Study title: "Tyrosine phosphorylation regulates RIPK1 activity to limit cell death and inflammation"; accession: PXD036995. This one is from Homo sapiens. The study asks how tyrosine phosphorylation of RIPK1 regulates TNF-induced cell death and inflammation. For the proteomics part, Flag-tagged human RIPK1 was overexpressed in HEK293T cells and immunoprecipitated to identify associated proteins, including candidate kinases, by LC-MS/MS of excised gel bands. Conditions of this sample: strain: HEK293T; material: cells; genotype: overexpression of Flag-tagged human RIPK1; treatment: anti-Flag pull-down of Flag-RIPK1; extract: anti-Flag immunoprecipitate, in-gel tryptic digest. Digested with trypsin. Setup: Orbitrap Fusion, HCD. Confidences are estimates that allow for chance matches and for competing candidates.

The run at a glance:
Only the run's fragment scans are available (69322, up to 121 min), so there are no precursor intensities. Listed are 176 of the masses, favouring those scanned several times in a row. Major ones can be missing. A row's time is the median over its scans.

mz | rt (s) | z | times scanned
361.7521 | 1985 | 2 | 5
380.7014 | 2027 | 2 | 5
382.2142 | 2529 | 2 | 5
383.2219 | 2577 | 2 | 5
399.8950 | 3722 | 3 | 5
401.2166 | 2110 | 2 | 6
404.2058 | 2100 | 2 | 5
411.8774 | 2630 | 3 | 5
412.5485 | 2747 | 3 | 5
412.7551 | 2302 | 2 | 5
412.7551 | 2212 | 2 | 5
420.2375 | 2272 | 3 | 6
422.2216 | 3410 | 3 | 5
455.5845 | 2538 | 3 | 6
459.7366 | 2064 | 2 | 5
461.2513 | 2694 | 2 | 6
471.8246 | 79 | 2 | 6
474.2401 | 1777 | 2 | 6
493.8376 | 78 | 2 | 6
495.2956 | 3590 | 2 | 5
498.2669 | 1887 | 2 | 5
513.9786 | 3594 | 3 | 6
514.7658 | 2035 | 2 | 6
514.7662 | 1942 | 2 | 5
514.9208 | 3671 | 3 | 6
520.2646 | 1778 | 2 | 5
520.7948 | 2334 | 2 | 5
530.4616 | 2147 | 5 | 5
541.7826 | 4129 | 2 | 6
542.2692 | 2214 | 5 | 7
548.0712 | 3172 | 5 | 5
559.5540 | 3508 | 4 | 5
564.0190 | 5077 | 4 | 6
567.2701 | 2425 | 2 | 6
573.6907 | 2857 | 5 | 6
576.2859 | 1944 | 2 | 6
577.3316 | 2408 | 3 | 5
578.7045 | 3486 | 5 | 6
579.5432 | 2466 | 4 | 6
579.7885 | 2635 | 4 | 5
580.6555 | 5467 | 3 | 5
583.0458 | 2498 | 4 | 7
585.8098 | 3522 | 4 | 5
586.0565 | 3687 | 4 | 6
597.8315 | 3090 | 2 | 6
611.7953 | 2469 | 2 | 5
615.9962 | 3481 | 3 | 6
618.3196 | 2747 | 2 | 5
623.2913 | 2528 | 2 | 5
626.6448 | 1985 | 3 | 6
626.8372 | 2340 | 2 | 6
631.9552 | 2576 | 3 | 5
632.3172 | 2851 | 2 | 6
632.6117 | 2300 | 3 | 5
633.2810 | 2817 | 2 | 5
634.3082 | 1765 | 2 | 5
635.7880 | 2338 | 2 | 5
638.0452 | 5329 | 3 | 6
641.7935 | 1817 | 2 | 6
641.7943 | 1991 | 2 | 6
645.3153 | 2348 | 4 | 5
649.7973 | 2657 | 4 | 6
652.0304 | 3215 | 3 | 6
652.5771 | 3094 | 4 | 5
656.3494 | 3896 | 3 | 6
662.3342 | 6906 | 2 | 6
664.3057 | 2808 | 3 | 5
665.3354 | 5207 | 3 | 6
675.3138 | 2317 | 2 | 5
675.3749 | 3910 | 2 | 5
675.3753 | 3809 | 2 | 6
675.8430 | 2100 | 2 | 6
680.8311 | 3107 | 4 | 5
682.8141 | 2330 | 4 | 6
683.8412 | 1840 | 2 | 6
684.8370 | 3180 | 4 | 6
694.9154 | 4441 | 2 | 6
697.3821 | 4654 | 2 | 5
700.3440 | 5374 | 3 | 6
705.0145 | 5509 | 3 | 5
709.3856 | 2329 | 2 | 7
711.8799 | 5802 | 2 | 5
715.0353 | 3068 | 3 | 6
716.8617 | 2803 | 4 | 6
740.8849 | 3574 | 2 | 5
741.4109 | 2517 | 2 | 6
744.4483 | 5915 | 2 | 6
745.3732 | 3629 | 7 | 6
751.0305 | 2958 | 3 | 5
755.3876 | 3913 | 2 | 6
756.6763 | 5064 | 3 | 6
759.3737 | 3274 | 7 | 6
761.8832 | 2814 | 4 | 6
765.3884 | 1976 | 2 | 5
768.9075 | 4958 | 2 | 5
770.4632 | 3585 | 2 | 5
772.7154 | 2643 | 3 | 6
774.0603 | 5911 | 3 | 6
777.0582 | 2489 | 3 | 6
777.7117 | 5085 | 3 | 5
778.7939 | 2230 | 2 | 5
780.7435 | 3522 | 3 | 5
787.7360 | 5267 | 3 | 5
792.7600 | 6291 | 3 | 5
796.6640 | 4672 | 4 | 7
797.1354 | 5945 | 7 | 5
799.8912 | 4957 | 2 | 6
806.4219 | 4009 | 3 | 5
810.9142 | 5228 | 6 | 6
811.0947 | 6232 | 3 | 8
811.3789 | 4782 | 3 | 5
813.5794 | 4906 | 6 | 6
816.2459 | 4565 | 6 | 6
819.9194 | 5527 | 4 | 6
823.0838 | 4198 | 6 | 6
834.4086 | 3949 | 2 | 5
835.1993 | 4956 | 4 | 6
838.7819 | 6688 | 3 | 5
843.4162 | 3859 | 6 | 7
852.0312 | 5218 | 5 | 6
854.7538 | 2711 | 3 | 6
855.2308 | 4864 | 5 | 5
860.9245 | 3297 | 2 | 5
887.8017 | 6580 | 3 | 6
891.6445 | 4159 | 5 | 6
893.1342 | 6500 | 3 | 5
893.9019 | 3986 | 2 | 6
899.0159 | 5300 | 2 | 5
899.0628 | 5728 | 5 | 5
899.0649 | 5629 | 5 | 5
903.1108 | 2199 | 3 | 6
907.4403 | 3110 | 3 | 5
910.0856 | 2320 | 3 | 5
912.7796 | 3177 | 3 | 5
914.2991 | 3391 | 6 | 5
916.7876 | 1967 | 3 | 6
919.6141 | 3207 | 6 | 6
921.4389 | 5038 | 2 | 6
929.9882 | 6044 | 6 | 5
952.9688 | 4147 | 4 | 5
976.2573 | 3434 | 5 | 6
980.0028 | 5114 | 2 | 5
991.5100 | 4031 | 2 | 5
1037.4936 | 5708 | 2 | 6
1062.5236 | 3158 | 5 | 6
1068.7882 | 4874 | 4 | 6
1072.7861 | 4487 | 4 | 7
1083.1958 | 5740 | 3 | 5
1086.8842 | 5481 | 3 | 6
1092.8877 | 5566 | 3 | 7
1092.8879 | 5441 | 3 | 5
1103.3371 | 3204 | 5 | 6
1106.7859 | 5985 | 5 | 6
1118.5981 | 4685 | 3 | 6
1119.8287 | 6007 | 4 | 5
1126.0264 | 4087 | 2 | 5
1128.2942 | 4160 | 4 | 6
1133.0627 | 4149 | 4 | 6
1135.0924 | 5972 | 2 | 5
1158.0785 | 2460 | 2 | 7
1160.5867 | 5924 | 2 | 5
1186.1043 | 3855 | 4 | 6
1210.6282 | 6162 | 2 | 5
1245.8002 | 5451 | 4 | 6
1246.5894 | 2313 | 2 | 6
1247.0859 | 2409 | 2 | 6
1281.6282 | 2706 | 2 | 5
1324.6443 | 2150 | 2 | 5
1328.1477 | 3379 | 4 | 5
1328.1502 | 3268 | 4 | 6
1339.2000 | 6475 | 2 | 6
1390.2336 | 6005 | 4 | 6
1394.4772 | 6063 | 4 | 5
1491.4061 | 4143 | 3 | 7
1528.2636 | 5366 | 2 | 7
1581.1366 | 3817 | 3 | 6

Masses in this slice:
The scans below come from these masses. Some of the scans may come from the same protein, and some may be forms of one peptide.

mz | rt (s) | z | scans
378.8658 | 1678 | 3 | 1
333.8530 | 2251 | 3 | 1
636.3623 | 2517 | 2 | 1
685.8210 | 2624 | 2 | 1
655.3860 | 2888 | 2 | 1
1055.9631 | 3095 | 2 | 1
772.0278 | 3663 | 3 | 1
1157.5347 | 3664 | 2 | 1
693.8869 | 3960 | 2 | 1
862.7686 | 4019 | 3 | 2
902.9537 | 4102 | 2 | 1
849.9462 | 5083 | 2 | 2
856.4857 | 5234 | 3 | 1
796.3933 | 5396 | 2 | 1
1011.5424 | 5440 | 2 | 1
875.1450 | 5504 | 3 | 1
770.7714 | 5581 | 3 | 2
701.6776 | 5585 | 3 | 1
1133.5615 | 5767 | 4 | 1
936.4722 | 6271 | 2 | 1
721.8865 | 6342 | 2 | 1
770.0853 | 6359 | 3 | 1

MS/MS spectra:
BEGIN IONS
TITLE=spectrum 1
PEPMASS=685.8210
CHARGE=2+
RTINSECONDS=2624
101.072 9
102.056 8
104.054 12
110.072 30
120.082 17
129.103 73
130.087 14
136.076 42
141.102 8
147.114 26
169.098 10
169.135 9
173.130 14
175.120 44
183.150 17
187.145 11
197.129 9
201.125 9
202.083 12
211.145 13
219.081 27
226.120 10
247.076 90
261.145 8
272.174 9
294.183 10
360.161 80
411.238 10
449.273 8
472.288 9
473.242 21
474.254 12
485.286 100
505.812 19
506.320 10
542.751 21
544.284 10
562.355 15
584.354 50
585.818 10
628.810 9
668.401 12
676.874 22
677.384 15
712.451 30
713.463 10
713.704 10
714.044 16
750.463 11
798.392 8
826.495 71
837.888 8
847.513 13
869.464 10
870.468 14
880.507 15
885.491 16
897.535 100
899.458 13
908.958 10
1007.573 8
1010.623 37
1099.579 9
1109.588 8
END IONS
Suggested sequence: not identified
Several fragments fit a peptide of similar m/z: DMLLANKVPAAAR (2+, m/z 685.39): 175.12 is y1, 247.08 is b2, 360.16 is b3, 473.24 is b4, 485.29 is y5, 584.35 is y6, 712.45 is y7, 826.50 is y8, 885.49 is b8

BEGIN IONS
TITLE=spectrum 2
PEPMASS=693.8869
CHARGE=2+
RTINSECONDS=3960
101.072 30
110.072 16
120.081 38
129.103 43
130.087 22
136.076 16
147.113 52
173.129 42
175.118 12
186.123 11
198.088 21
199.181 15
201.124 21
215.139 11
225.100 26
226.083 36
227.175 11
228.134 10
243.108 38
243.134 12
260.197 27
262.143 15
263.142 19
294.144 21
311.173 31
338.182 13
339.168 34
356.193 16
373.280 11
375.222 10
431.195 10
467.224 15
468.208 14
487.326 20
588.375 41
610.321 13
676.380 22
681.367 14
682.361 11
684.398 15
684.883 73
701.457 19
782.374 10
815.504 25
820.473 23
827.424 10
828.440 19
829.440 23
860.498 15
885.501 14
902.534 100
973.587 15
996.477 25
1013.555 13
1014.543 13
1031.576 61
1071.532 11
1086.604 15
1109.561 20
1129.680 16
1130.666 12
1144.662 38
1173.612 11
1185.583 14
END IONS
Suggested sequence: QNLESNLTNLIK, probability 0.99
From: E3 ubiquitin-protein ligase Midline-1 (MID1, O15344)
Identified fragments: 101.07 is a1, 129.10 is y1-H2O, 130.09 is y1-NH3, 147.11 is y1, 199.18 is internal-LI-CO, 215.14 is internal-LT, 225.10 is b2-H2O, 226.08 is b2-NH3, 227.18 is internal-LI, 228.13 is internal-NL, 243.11 is b2, 243.13 is internal-LE, 260.20 is y2, 338.18 is b3-H2O, 339.17 is b3-NH3, 356.19 is b3, 373.28 is y3, 467.22 is b4-H2O, 468.21 is b4-NH3, 487.33 is y4, 588.38 is y5, 684.88 is precursor-H2O 2+, 701.46 is y6, 782.37 is b7-NH3, 815.50 is y7, 885.50 is y8-NH3, 902.53 is y8, 996.48 is b9-H2O, 1013.56 is y9-H2O, 1014.54 is y9-NH3, 1031.58 is y9, 1109.56 is b10-H2O, 1144.66 is y10

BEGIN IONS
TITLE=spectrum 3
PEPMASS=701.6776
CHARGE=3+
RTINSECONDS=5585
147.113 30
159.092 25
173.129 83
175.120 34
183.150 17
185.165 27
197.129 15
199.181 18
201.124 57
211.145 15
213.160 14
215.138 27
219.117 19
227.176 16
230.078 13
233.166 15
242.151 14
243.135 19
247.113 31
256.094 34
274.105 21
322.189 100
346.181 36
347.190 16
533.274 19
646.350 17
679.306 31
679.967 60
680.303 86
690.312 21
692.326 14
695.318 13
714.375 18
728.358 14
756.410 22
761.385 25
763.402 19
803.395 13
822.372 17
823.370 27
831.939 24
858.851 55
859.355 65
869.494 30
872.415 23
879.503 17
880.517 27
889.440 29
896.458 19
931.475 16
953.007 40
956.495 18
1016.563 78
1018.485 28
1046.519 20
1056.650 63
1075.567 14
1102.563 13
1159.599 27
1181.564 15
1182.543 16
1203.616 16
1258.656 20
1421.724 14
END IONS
Suggested sequence: VINDGLFYYEQDLWAEK, probability 0.90
From: La-related protein 1 (LARP1, Q6PKG0)
Identified fragments: 147.11 is y1, 159.09 is immonium W, 185.17 is a2, 213.16 is b2, 347.19 is y3, 533.27 is y4, 646.35 is y5, 761.39 is y6, 872.42 is y7-NH3, 889.44 is y7, 1018.49 is y8, 1181.56 is y9
Looks chimeric with: DTGIFLDLMHLK (2+, m/z 701.88): 274.11 is b3, 756.41 is y6, 869.49 is y7, 1016.56 is y8

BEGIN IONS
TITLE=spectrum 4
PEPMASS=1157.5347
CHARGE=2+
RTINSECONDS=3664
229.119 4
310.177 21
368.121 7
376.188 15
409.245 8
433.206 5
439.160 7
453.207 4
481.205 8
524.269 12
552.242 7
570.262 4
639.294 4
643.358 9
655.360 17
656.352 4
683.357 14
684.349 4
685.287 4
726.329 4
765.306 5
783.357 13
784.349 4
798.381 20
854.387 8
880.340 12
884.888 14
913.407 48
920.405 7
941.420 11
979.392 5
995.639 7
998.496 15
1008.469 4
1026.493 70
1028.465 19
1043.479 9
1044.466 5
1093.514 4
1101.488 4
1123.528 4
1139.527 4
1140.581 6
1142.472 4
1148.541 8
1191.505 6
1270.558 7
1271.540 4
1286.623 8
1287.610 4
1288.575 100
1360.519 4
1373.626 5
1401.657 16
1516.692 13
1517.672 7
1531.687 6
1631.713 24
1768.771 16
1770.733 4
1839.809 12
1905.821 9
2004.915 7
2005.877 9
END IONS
Suggested sequence: IDFVAHDDIPYSSAGSDDVYK, probability 0.99
From: Choline-phosphate cytidylyltransferase A (PCYT1A, P49585) (or a close relative)
Identified fragments: 229.12 is b2, 310.18 is y2, 368.12 is internal-HDD, 376.19 is b3, 409.25 is y3, 433.21 is internal-DFVA, 439.16 is internal-AHDD, 481.21 is internal-HDDI, 524.27 is y4, 639.29 is y5, 655.36 is a6, 683.36 is b6, 726.33 is y6, 783.36 is y7, 798.38 is b7, 854.39 is y8, 884.89 is y16 2+, 913.41 is b8, 920.41 is y17 2+, 941.42 is y9, 998.50 is a9, 1008.47 is b9-H2O, 1026.49 is b9, 1028.47 is y10, 1043.48 is y19 2+, 1123.53 is b10, 1148.54 is precursor-H2O 2+, 1191.51 is y11, 1270.56 is y12-H2O, 1271.54 is y12-NH3, 1286.62 is b11, 1288.58 is y12, 1373.63 is b12, 1401.66 is y13, 1516.69 is y14, 1531.69 is b14, 1631.71 is y15, 1768.77 is y16, 1839.81 is y17, 1905.82 is b18, 2004.92 is b19

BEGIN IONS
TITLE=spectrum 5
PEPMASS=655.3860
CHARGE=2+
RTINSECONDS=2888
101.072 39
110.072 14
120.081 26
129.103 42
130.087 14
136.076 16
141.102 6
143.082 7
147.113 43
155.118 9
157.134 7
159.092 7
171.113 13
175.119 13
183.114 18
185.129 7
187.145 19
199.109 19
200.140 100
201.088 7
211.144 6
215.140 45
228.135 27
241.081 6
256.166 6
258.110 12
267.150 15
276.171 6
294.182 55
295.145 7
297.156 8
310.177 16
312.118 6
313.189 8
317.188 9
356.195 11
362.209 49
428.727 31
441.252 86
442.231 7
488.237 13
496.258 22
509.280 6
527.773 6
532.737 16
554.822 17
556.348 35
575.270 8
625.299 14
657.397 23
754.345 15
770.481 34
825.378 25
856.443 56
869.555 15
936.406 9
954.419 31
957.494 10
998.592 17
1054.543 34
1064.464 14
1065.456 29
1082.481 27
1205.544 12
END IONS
Suggested sequence: no peptide assigned
Several fragments fit a peptide of similar m/z: NLQEAEEWYK (2+, m/z 655.31): 147.11 is y1, 228.14 is b2, 310.18 is y2, 356.20 is b3, 496.26 is y3, 625.30 is y4, 754.35 is y5, 825.38 is y6, 954.42 is y7, 1082.48 is y8

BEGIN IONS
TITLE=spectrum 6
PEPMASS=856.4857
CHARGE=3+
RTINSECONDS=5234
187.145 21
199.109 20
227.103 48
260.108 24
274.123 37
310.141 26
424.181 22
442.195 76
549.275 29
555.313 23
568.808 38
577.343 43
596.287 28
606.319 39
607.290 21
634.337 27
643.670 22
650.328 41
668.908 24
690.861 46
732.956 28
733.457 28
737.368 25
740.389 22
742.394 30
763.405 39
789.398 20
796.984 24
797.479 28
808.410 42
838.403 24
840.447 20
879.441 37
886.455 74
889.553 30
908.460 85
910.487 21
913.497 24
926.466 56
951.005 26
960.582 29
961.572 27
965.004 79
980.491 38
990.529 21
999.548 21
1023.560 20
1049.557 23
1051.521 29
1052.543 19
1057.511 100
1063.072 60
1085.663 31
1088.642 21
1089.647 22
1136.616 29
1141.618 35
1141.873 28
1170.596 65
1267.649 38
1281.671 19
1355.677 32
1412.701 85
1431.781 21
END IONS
Suggested sequence: EKRPEAAQLLEDVQAALKPFSVK, probability 0.90
From: Cysteine--tRNA ligase, cytoplasmic (CARS1, P49589)
Identified fragments: 577.34 is y5, 690.86 is b12 2+, 740.39 is b13 2+, 889.55 is y8, 910.49 is b8, 960.58 is y9, 1023.56 is b9, 1088.64 is y10, 1089.65 is y10 isotope, 1431.78 is y13

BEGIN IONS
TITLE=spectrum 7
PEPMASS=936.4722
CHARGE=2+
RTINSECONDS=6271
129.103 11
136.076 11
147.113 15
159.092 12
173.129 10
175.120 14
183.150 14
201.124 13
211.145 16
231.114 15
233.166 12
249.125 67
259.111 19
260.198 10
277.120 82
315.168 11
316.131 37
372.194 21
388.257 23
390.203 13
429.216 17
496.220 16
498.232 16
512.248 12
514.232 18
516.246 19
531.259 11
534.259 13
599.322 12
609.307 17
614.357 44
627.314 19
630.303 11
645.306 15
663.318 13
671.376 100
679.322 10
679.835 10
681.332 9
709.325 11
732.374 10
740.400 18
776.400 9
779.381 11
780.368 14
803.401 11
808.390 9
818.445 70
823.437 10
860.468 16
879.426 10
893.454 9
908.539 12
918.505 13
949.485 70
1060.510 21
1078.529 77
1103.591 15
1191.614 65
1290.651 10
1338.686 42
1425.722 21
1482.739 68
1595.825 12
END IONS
Suggested sequence: EFIGSFLEMFGPEGALK, probability 0.99
From: Choline-phosphate cytidylyltransferase A (PCYT1A, P49585)
Identified fragments: 129.10 is y1-H2O, 147.11 is y1, 249.13 is a2, 259.11 is b2-H2O, 260.20 is y2, 277.12 is b2, 372.19 is b3-H2O, 388.26 is y4, 390.20 is b3, 429.22 is b4-H2O, 516.25 is b5-H2O, 531.26 is y10-NH3 2+, 534.26 is b5, 614.36 is y6, 663.32 is b6-H2O, 671.38 is y7, 681.33 is b6, 776.40 is b7-H2O, 818.45 is y8, 949.49 is y9, 1060.51 is y10-H2O, 1078.53 is y10, 1191.61 is y11, 1338.69 is y12, 1425.72 is y13, 1482.74 is y14, 1595.83 is y15

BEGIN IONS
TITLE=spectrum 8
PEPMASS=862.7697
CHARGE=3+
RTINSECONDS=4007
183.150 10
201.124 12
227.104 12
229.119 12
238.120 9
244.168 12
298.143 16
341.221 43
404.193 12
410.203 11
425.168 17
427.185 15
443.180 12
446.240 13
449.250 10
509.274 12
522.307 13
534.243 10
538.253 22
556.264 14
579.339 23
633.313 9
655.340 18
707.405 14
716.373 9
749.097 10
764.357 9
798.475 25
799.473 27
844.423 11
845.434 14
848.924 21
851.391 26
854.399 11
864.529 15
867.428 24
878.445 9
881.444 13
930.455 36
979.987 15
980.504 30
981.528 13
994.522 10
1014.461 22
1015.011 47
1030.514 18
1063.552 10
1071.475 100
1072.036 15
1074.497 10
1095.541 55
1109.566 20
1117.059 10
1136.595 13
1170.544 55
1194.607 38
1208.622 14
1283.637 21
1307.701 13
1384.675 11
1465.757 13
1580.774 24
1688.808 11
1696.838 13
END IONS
Suggested sequence: VTGPTATVYGC(pam)GTLVDLC(cam)QGPHLR, probability 0.70
From: Threonine--tRNA ligase, mitochondrial (TARS2, Q9BW92), if the peptide is right
Identified fragments: 201.12 is b2, 509.27 is b6-H2O, 522.31 is y4, 579.34 is y5, 707.41 is y6, 848.92 is y15 2+, 867.43 is y7, 930.46 is y16 2+, 979.99 is y17 2+, 980.50 is y8, 1030.51 is y18 2+, 1095.54 is y9, 1194.61 is y10, 1307.70 is y11, 1465.76 is y13, 1696.84 is y15

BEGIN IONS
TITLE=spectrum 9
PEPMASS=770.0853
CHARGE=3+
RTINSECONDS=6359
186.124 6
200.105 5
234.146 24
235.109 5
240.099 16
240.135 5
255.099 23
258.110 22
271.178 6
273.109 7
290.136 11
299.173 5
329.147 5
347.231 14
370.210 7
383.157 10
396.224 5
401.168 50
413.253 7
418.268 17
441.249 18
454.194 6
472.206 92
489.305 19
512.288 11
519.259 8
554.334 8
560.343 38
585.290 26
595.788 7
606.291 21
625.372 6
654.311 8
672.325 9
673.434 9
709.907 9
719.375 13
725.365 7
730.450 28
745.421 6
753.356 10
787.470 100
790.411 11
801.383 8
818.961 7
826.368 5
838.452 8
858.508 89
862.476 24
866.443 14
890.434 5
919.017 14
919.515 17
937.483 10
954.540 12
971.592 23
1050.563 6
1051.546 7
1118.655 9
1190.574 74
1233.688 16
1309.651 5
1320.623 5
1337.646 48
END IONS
Suggested sequence: unknown

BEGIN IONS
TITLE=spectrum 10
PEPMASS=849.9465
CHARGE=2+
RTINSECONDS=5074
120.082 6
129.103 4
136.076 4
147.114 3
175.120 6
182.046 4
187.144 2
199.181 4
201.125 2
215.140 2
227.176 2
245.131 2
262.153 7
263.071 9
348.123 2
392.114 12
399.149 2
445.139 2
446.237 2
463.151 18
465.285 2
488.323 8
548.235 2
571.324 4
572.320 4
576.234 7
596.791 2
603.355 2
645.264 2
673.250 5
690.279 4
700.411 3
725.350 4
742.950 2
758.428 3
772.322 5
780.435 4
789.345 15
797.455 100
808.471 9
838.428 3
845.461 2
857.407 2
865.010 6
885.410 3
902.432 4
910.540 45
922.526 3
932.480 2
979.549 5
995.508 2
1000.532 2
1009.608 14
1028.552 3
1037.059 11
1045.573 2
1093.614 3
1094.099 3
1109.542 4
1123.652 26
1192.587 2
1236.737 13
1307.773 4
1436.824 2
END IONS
Suggested sequence: DM(ox)EALNVLPPDVLTR, probability 0.99
From: Cysteine--tRNA ligase, cytoplasmic (CARS1, P49589)
Identified fragments: 175.12 is y1, 187.14 is internal-LT-CO, 215.14 is internal-LT, 263.07 is b2, 348.12 is internal-M(ox)EA, 392.11 is b3, 445.14 is b4-H2O, 463.15 is b4, 488.32 is y4, 576.23 is b5, 673.25 is b6-NH3, 690.28 is b6, 725.35 is b7-CH4SO, 772.32 is b7-NH3, 780.44 is y7-NH3, 789.35 is b7, 797.46 is y7, 885.41 is b8-NH3, 902.43 is b8, 910.54 is y8, 1009.61 is y9, 1123.65 is y10, 1236.74 is y11, 1307.77 is y12, 1436.82 is y13

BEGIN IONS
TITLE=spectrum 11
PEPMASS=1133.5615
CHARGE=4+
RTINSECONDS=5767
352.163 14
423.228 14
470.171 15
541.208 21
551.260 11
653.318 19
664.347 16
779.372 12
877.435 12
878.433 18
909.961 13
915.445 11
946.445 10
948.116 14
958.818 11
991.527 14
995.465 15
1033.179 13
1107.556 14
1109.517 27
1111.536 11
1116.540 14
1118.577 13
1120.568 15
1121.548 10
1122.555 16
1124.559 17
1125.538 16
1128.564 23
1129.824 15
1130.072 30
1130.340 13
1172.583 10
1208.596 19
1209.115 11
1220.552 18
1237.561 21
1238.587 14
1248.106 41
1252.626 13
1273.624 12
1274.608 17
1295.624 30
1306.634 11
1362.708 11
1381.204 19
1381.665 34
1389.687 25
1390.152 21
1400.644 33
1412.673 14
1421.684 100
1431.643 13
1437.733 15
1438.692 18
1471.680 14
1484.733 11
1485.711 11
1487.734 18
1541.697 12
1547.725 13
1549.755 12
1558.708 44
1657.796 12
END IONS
Suggested sequence: SGINPFDSQEAKPYKNDPEILAMTNLVSAYQNNDITEFEK, probability 0.90
From: COP9 signalosome complex subunit 2 (COPS2, P61201)
Identified fragments: 423.23 is y3, 653.32 is y5, 877.44 is y15-NH3 2+, 946.45 is b9, 958.82 is b26 3+, 995.47 is y8, 1109.52 is y9, 1172.58 is b21 2+, 1220.55 is y10-NH3, 1237.56 is y10, 1273.62 is b23 2+, 1274.61 is b12, 1400.64 is y11, 1437.73 is b26 2+, 1471.68 is y12, 1541.70 is y13-NH3, 1558.71 is y13, 1657.80 is y14

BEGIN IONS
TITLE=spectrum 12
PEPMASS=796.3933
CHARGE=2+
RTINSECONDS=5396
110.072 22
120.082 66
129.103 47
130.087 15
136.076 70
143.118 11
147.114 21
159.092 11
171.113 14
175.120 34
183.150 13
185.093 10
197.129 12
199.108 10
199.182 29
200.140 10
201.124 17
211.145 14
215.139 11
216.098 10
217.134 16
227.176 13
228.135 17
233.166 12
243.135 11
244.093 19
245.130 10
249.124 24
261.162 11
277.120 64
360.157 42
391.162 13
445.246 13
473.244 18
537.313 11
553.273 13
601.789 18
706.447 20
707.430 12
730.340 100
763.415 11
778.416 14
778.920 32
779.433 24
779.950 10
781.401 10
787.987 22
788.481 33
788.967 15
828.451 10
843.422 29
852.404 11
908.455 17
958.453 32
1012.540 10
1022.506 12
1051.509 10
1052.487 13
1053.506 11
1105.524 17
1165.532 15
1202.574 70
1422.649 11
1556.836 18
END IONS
Suggested sequence: FELPFDIPEEEAR, probability 0.99
From: Protein unc-13 homolog B (UNC13B, O14795)
Identified fragments: 120.08 is immonium F, 175.12 is y1, 249.12 is a2, 277.12 is b2, 360.16 is internal-PFD, 473.24 is internal-LPFD, 601.79 is y10 2+, 730.34 is y6, 843.42 is y7, 958.45 is y8, 1105.52 is y9, 1202.57 is y10

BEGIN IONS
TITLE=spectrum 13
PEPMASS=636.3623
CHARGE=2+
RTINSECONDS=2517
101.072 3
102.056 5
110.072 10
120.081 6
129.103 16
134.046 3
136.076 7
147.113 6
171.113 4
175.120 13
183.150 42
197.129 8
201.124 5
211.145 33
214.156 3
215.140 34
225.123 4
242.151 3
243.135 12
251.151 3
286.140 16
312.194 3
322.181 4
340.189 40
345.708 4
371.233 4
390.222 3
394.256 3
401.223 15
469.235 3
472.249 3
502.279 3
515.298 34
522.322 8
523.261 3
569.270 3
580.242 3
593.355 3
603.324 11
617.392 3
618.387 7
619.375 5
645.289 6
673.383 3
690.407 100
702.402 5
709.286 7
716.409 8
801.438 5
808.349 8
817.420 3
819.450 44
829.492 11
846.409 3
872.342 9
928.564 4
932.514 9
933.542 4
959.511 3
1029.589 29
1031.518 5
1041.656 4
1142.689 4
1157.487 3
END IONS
Suggested sequence: EIPIEPAPHLR, probability 0.99
From: E3 ubiquitin-protein ligase Midline-1 (MID1, O15344)
Identified fragments: 102.06 is a1, 110.07 is immonium H, 175.12 is y1, 183.15 is internal-IP-CO, 211.15 is internal-IP, 215.14 is a2, 225.12 is b2-H2O, 243.14 is b2, 251.15 is internal-HL, 312.19 is a3, 322.18 is b3-H2O, 340.19 is b3, 345.71 is y6 2+, 401.22 is y7-H2O 2+, 515.30 is y9 2+, 522.32 is y4, 593.36 is y5, 673.38 is y6-NH3, 690.41 is y6, 801.44 is y7-H2O, 819.45 is y7, 1029.59 is y9

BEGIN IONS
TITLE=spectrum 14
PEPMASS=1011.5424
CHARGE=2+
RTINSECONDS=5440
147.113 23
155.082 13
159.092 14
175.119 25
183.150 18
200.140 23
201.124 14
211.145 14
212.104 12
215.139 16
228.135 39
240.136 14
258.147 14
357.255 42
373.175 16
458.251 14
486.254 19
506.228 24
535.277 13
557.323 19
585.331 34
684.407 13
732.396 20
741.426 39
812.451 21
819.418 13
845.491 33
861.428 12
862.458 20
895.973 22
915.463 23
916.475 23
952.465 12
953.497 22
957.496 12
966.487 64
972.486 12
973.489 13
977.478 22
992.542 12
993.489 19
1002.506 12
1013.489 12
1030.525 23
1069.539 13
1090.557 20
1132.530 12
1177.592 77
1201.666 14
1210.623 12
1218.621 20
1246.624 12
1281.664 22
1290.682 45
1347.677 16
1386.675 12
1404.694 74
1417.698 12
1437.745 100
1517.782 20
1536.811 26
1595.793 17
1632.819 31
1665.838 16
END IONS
Suggested sequence: KEDLVFIFW(diox)APESAPLK, probability 0.90
From: Cofilin-1 (CFL1, P23528) (or a close relative)
Identified fragments: 147.11 is y1, 159.09 is immonium W, 183.15 is internal-PL-CO, 211.15 is internal-PL, 240.14 is b2-H2O, 258.15 is b2, 357.26 is y3, 373.18 is b3, 486.25 is b4, 585.33 is b5, 732.40 is b6, 741.43 is y7, 812.45 is y8, 845.49 is b7, 992.54 is b8, 1013.49 is y9-NH3, 1030.53 is y9, 1177.59 is y10, 1210.62 is b9, 1281.66 is b10, 1290.68 is y11, 1437.75 is y12, 1536.81 is y13, 1665.84 is b14

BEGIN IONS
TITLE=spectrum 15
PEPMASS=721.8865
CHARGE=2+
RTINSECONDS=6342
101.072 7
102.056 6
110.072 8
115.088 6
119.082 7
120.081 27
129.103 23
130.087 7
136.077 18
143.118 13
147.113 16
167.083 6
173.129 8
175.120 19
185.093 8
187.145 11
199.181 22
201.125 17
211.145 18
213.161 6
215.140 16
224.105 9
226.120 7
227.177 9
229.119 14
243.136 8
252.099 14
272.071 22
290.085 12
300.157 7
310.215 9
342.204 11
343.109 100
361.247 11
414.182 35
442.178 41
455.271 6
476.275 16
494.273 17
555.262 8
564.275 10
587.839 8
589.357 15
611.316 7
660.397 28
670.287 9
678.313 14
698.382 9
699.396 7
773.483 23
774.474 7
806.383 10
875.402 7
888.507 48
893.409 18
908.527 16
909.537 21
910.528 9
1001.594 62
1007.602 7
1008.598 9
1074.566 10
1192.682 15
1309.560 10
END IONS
Suggested sequence: (pyro)-QC(cam)AVLDLALDTIK, probability 0.99
From: Protein unc-13 homolog B (UNC13B, O14795)
Identified fragments: 101.07 is immonium Q, 129.10 is y1-H2O, 130.09 is y1-NH3, 147.11 is y1, 187.15 is internal-TI-CO, 201.13 is internal-LD-CO, 213.16 is internal-VL, 215.14 is internal-TI, 229.12 is internal-LD, 272.07 is b2, 300.16 is internal-DLA, 342.20 is internal-LDL, 343.11 is b3, 361.25 is y3, 414.18 is a4, 442.18 is b4, 476.28 is y4, 555.26 is b5, 589.36 is y5, 660.40 is y6, 670.29 is b6, 773.48 is y7, 888.51 is y8, 1001.59 is y9

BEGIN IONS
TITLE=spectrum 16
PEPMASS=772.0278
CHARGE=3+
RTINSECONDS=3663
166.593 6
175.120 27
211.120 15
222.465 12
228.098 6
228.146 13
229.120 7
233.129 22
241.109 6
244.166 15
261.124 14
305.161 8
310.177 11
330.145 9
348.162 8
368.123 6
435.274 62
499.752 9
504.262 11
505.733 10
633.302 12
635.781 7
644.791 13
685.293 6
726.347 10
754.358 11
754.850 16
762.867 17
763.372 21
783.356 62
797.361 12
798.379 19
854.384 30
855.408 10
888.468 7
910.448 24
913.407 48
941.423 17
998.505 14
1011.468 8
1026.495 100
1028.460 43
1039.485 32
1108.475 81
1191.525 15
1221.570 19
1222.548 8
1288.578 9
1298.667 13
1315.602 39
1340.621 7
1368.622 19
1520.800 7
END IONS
Same neutral mass as scan 4, at another charge and at about the same time. Recurring here: that scan's b9, y2, y7, y8, y9, y10, y11 and y12.
Suggested sequence: IDFVAHDDIPYSSAGSDDVYK, probability 0.99
From: Choline-phosphate cytidylyltransferase A (PCYT1A, P49585) (or a close relative)
Identified fragments: 229.12 is b2, 310.18 is y2, 368.12 is internal-HDD, 505.73 is y10-H2O 2+, 635.78 is y12-H2O 2+, 644.79 is y12 2+, 783.36 is y7, 798.38 is b7, 854.38 is y8, 913.41 is b8, 941.42 is y9, 998.51 is a9, 1026.50 is b9, 1028.46 is y10, 1191.53 is y11, 1288.58 is y12
Looks chimeric with: ARFEELC(cam)SDLFR (2+, m/z 771.88): 175.12 is y1, 228.15 is b2, 435.27 is y3, 504.26 is b4, 633.30 is b5, 797.36 is y6, 910.45 is y7, 1108.48 is b9, 1221.57 is b10, 1315.60 is y10, 1368.62 is b11

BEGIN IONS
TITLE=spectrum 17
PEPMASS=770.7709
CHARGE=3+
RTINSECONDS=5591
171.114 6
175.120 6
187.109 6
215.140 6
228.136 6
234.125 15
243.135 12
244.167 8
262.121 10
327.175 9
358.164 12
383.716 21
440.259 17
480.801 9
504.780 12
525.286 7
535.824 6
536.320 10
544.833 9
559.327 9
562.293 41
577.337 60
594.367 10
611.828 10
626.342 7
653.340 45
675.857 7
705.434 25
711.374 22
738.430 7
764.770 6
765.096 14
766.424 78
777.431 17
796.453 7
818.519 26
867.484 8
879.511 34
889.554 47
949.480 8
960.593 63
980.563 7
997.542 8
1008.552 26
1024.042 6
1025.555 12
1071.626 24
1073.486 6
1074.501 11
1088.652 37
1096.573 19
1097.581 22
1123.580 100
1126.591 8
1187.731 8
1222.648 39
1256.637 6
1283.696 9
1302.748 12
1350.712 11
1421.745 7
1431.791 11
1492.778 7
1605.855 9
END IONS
Compared with scan 6, the neutral mass is about 257.14 Da lighter. The peaks in common include scan 6's y5, y8, y9, y10 and y13. Moved by the same mass, divided by the ion's charge: that scan's b8 to 653.34 (b6 here), b9 to 766.42 (b7 here), b12 2+ to 562.29 (b10 2+ here), b13 2+ to 611.83 (b11 2+ here).
Suggested sequence: RPEAAQLLEDVQAALKPFSVK, probability 0.99
From: Cysteine--tRNA ligase, cytoplasmic (CARS1, P49589)
Identified fragments: 187.11 is internal-SV, 215.14 is internal-LE-CO, 228.14 is internal-VQ, 243.14 is internal-LE, 327.18 is b6 2+, 358.16 is internal-LED, 383.72 is b7 2+, 440.26 is b8 2+, 480.80 is y9 2+, 504.78 is b9 2+, 535.82 is y10-H2O 2+, 536.32 is y10-NH3 2+, 544.83 is y10 2+, 559.33 is y5-H2O, 562.29 is b10 2+, 577.34 is y5, 594.37 is y11 2+, 611.83 is b11 2+, 653.34 is b6, 675.86 is b12 2+, 705.43 is y6, 711.37 is b13 2+, 738.43 is a7, 764.77 is precursor-H2O 3+, 765.10 is precursor-NH3 3+, 766.42 is b7, 818.52 is y7, 867.48 is b16 2+, 879.51 is b8, 889.55 is y8, 960.59 is y9, 980.56 is a9, 1008.55 is b9, 1071.63 is y10-NH3, 1088.65 is y10, 1123.58 is b10, 1187.73 is y11, 1222.65 is b11, 1302.75 is y12, 1350.71 is b12, 1421.75 is b13, 1431.79 is y13, 1492.78 is b14, 1605.86 is b15

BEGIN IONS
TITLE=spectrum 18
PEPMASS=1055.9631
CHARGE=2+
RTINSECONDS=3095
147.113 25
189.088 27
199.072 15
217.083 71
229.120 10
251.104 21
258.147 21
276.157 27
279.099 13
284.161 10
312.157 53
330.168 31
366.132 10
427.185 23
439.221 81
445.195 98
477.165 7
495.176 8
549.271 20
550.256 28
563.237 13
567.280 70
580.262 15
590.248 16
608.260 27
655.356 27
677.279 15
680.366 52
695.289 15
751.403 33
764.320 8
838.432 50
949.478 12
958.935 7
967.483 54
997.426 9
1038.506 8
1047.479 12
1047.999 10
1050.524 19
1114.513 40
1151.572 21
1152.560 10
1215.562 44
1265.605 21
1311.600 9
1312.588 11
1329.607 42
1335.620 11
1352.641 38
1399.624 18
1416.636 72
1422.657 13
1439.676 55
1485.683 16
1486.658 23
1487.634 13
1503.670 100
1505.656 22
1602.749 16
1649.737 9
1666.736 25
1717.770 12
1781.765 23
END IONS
Suggested sequence: DTLDYSSNTM(ox)ESALQYEK, probability 0.99
From: Cysteine--tRNA ligase, cytoplasmic (CARS1, P49589)
Identified fragments: 147.11 is y1, 189.09 is a2, 199.07 is b2-H2O, 217.08 is b2, 229.12 is internal-LD, 251.10 is internal-YS, 258.15 is y2-H2O, 276.16 is y2, 279.10 is internal-DY, 312.16 is b3-H2O, 330.17 is b3, 366.13 is internal-DYS, 427.19 is b4-H2O, 439.22 is y3, 445.20 is b4, 549.27 is y4-H2O, 550.26 is y4-NH3, 567.28 is y4, 580.26 is a5, 590.25 is b5-H2O, 608.26 is b5, 677.28 is b6-H2O, 680.37 is y5, 695.29 is b6, 751.40 is y6, 764.32 is b7-H2O, 838.43 is y7, 967.48 is y8, 1114.51 is y9, 1215.56 is y10, 1265.61 is y11-CH4SO, 1311.60 is y11-H2O, 1312.59 is y11-NH3, 1329.61 is y11, 1352.64 is y12-CH4SO, 1399.62 is y12-NH3, 1416.64 is y12, 1439.68 is y13-CH4SO, 1503.67 is y13, 1666.74 is y14, 1717.77 is y15-CH4SO, 1781.77 is y15

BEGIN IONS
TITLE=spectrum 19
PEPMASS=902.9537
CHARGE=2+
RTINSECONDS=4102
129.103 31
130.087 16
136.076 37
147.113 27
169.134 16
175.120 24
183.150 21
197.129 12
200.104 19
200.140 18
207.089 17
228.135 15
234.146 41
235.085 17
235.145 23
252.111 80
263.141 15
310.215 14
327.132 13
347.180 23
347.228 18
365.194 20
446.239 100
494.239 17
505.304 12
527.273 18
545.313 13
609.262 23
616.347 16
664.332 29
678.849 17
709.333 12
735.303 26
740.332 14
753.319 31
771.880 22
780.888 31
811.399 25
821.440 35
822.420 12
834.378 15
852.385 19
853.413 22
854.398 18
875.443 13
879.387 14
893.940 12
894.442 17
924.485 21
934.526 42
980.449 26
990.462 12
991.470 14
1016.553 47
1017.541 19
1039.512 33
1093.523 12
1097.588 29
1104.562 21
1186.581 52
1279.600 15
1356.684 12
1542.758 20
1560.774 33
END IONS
Suggested sequence: VYADGIFDLFHSGHAR, probability 0.90
From: Choline-phosphate cytidylyltransferase A (PCYT1A, P49585) (or a close relative)
Identified fragments: 136.08 is immonium Y, 175.12 is y1, 235.15 is a2, 263.14 is b2, 527.27 is y5, 664.33 is y6, 678.85 is y12 2+, 771.88 is y14 2+, 811.40 is y7, 853.41 is y15 2+, 893.94 is precursor-H2O 2+, 894.44 is precursor-NH3 2+, 924.49 is y8, 1039.51 is y9, 1186.58 is y10, 1356.68 is y12, 1542.76 is y14

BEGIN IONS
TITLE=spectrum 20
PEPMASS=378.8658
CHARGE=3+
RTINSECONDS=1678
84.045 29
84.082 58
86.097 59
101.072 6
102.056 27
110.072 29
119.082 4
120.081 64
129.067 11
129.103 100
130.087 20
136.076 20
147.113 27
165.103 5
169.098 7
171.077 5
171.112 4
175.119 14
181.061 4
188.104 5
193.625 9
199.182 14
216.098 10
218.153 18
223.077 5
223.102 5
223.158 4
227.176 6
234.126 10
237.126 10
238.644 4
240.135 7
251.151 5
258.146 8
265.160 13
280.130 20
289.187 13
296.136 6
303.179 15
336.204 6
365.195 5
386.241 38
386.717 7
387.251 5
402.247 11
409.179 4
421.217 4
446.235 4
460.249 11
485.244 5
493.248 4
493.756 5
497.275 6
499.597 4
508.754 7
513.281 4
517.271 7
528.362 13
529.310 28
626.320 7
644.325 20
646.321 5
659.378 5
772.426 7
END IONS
Suggested sequence: TFNKM(ox)PPQR, probability 0.95
From: E3 ubiquitin-protein ligase RNF10 (RNF10, Q8N5U6)
Identified fragments: 84.05 is immonium Q-NH3, 84.08 is immonium K-NH3, 101.07 is immonium Q, 120.08 is immonium F, 175.12 is y1, 237.13 is b4-H2O 2+, 258.15 is y6 3+, 303.18 is y2, 386.72 is y6 2+, 497.28 is y4, 508.75 is y8-NH3 2+, 517.27 is y8 2+, 644.33 is y5, 772.43 is y6

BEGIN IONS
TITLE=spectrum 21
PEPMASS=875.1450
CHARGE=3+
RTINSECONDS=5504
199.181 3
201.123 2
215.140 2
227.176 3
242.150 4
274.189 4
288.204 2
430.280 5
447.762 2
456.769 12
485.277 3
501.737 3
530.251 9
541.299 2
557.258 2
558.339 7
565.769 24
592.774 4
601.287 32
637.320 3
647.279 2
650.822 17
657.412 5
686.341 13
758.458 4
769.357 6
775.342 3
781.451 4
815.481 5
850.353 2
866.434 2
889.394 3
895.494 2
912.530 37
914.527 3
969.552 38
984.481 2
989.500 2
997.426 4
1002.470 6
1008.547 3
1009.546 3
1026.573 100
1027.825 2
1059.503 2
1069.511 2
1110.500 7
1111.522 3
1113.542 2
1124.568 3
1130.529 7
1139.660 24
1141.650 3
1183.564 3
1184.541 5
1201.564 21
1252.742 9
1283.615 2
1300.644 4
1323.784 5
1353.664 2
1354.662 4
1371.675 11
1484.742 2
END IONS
Suggested sequence: GM(ox)GSGQLQNLGAAVAILGGPGTVQGVVR, probability 0.99
From: Copper chaperone for superoxide dismutase (CCS, O14618)
Identified fragments: 199.18 is internal-IL-CO, 201.12 is internal-TV, 227.18 is internal-IL, 242.15 is internal-QL, 274.19 is y2, 430.28 is y4, 447.76 is y9-H2O 2+, 456.77 is y9 2+, 485.28 is y10 2+, 558.34 is y5, 647.28 is b7, 657.41 is y6, 758.46 is y7, 775.34 is b8, 815.48 is y8, 889.39 is b9, 895.49 is y9-NH3, 912.53 is y9, 969.55 is y10, 1002.47 is b10, 1009.55 is y11-NH3, 1026.57 is y11, 1059.50 is b11, 1130.53 is b12, 1139.66 is y12, 1183.56 is b13-H2O, 1184.54 is b13-NH3, 1201.56 is b13, 1252.74 is y13, 1283.62 is b14-NH3, 1300.64 is b14, 1323.78 is y14, 1353.66 is b15-H2O, 1354.66 is b15-NH3, 1371.68 is b15, 1484.74 is b16

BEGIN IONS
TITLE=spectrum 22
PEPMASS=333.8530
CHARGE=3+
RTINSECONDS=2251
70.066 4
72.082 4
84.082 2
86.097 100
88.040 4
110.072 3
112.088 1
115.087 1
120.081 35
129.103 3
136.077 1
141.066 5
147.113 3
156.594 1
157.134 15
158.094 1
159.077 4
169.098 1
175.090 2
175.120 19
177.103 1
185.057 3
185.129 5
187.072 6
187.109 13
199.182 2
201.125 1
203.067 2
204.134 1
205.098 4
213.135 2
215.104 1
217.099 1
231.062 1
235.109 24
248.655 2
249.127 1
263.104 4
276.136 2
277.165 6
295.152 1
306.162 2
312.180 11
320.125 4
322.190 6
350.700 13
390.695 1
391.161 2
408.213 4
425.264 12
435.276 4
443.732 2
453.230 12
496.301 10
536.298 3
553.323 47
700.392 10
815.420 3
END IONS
Suggested sequence: LADFGALHR, probability 0.99
From: Threonine--tRNA ligase, mitochondrial (TARS2, Q9BW92)
Identified fragments: 86.10 is immonium L/I, 88.04 is immonium D, 110.07 is immonium H, 112.09 is immonium R-NH3, 120.08 is immonium F, 156.59 is y2 2+, 157.13 is a2, 158.09 is y1-NH3, 159.08 is internal-AD-CO, 175.12 is y1, 177.10 is internal-FG-CO, 185.13 is b2, 187.07 is internal-AD, 205.10 is internal-FG, 213.14 is y3 2+, 235.11 is internal-DF-CO, 248.66 is y4 2+, 263.10 is internal-DF, 276.14 is internal-FGA, 277.17 is y5 2+, 295.15 is y2-NH3, 312.18 is y2, 320.13 is internal-DFG, 322.19 is internal-ALH, 350.70 is y6 2+, 391.16 is internal-ADFG, 408.21 is y7 2+, 425.26 is y3, 443.73 is y8 2+, 496.30 is y4, 536.30 is y5-NH3, 553.32 is y5, 700.39 is y6, 815.42 is y7

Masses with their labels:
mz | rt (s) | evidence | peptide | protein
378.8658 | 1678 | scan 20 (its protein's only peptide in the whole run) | TFNKM(ox)PPQR | RNF10 (rests on one peptide)
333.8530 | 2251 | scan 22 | LADFGALHR | TARS2
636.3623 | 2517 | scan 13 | EIPIEPAPHLR | MID1
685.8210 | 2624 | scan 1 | no label | -
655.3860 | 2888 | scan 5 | no label | -
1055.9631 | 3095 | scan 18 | DTLDYSSNTM(ox)ESALQYEK | CARS1
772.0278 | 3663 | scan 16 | IDFVAHDDIPYSSAGSDDVYK | PCYT1A (or a close relative)
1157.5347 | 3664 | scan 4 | IDFVAHDDIPYSSAGSDDVYK | PCYT1A (or a close relative)
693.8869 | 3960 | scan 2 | QNLESNLTNLIK | MID1
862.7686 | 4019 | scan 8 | VTGPTATVYGC(pam)GTLVDLC(cam)QGPHLR (uncertain) | TARS2, if the peptide is right
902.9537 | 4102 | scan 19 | VYADGIFDLFHSGHAR | PCYT1A (or a close relative)
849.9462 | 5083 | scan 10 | DM(ox)EALNVLPPDVLTR | CARS1
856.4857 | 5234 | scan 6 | EKRPEAAQLLEDVQAALKPFSVK | CARS1
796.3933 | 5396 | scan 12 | FELPFDIPEEEAR | UNC13B
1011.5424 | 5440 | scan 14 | KEDLVFIFW(diox)APESAPLK | CFL1 (or a close relative)
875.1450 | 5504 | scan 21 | GM(ox)GSGQLQNLGAAVAILGGPGTVQGVVR | CCS
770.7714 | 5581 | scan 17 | RPEAAQLLEDVQAALKPFSVK | CARS1
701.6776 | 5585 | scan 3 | VINDGLFYYEQDLWAEK | LARP1
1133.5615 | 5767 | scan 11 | SGINPFDSQEAKPYKNDPEILAMTNLVSAYQNNDITEFEK | COPS2
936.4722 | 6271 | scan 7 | EFIGSFLEMFGPEGALK | PCYT1A
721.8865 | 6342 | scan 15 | (pyro)-QC(cam)AVLDLALDTIK | UNC13B
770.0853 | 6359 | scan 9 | no label | -

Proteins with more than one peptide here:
- Scans 2 and 13: 2 peptides of E3 ubiquitin-protein ligase Midline-1 (MID1, O15344). These scans cover residues 221-232 and 592-602 of its 667 residues.
- Scans 4, 7, 16 and 19: 3 peptides of Choline-phosphate cytidylyltransferase A (PCYT1A, P49585). These scans cover residues 79-94, 163-183 and 284-300 of its 367 residues. 2 of the peptides could also come from a close relative.
- Scans 6, 10, 17 and 18: 4 peptides of Cysteine--tRNA ligase, cytoplasmic (CARS1, P49589). These scans cover residues 117-139, 226-240 and 440-457 of its 748 residues.
- Scans 12 and 15: 2 peptides of Protein unc-13 homolog B (UNC13B, O14795). These scans cover residues 127-139 and 1351-1363 of its 1591 residues.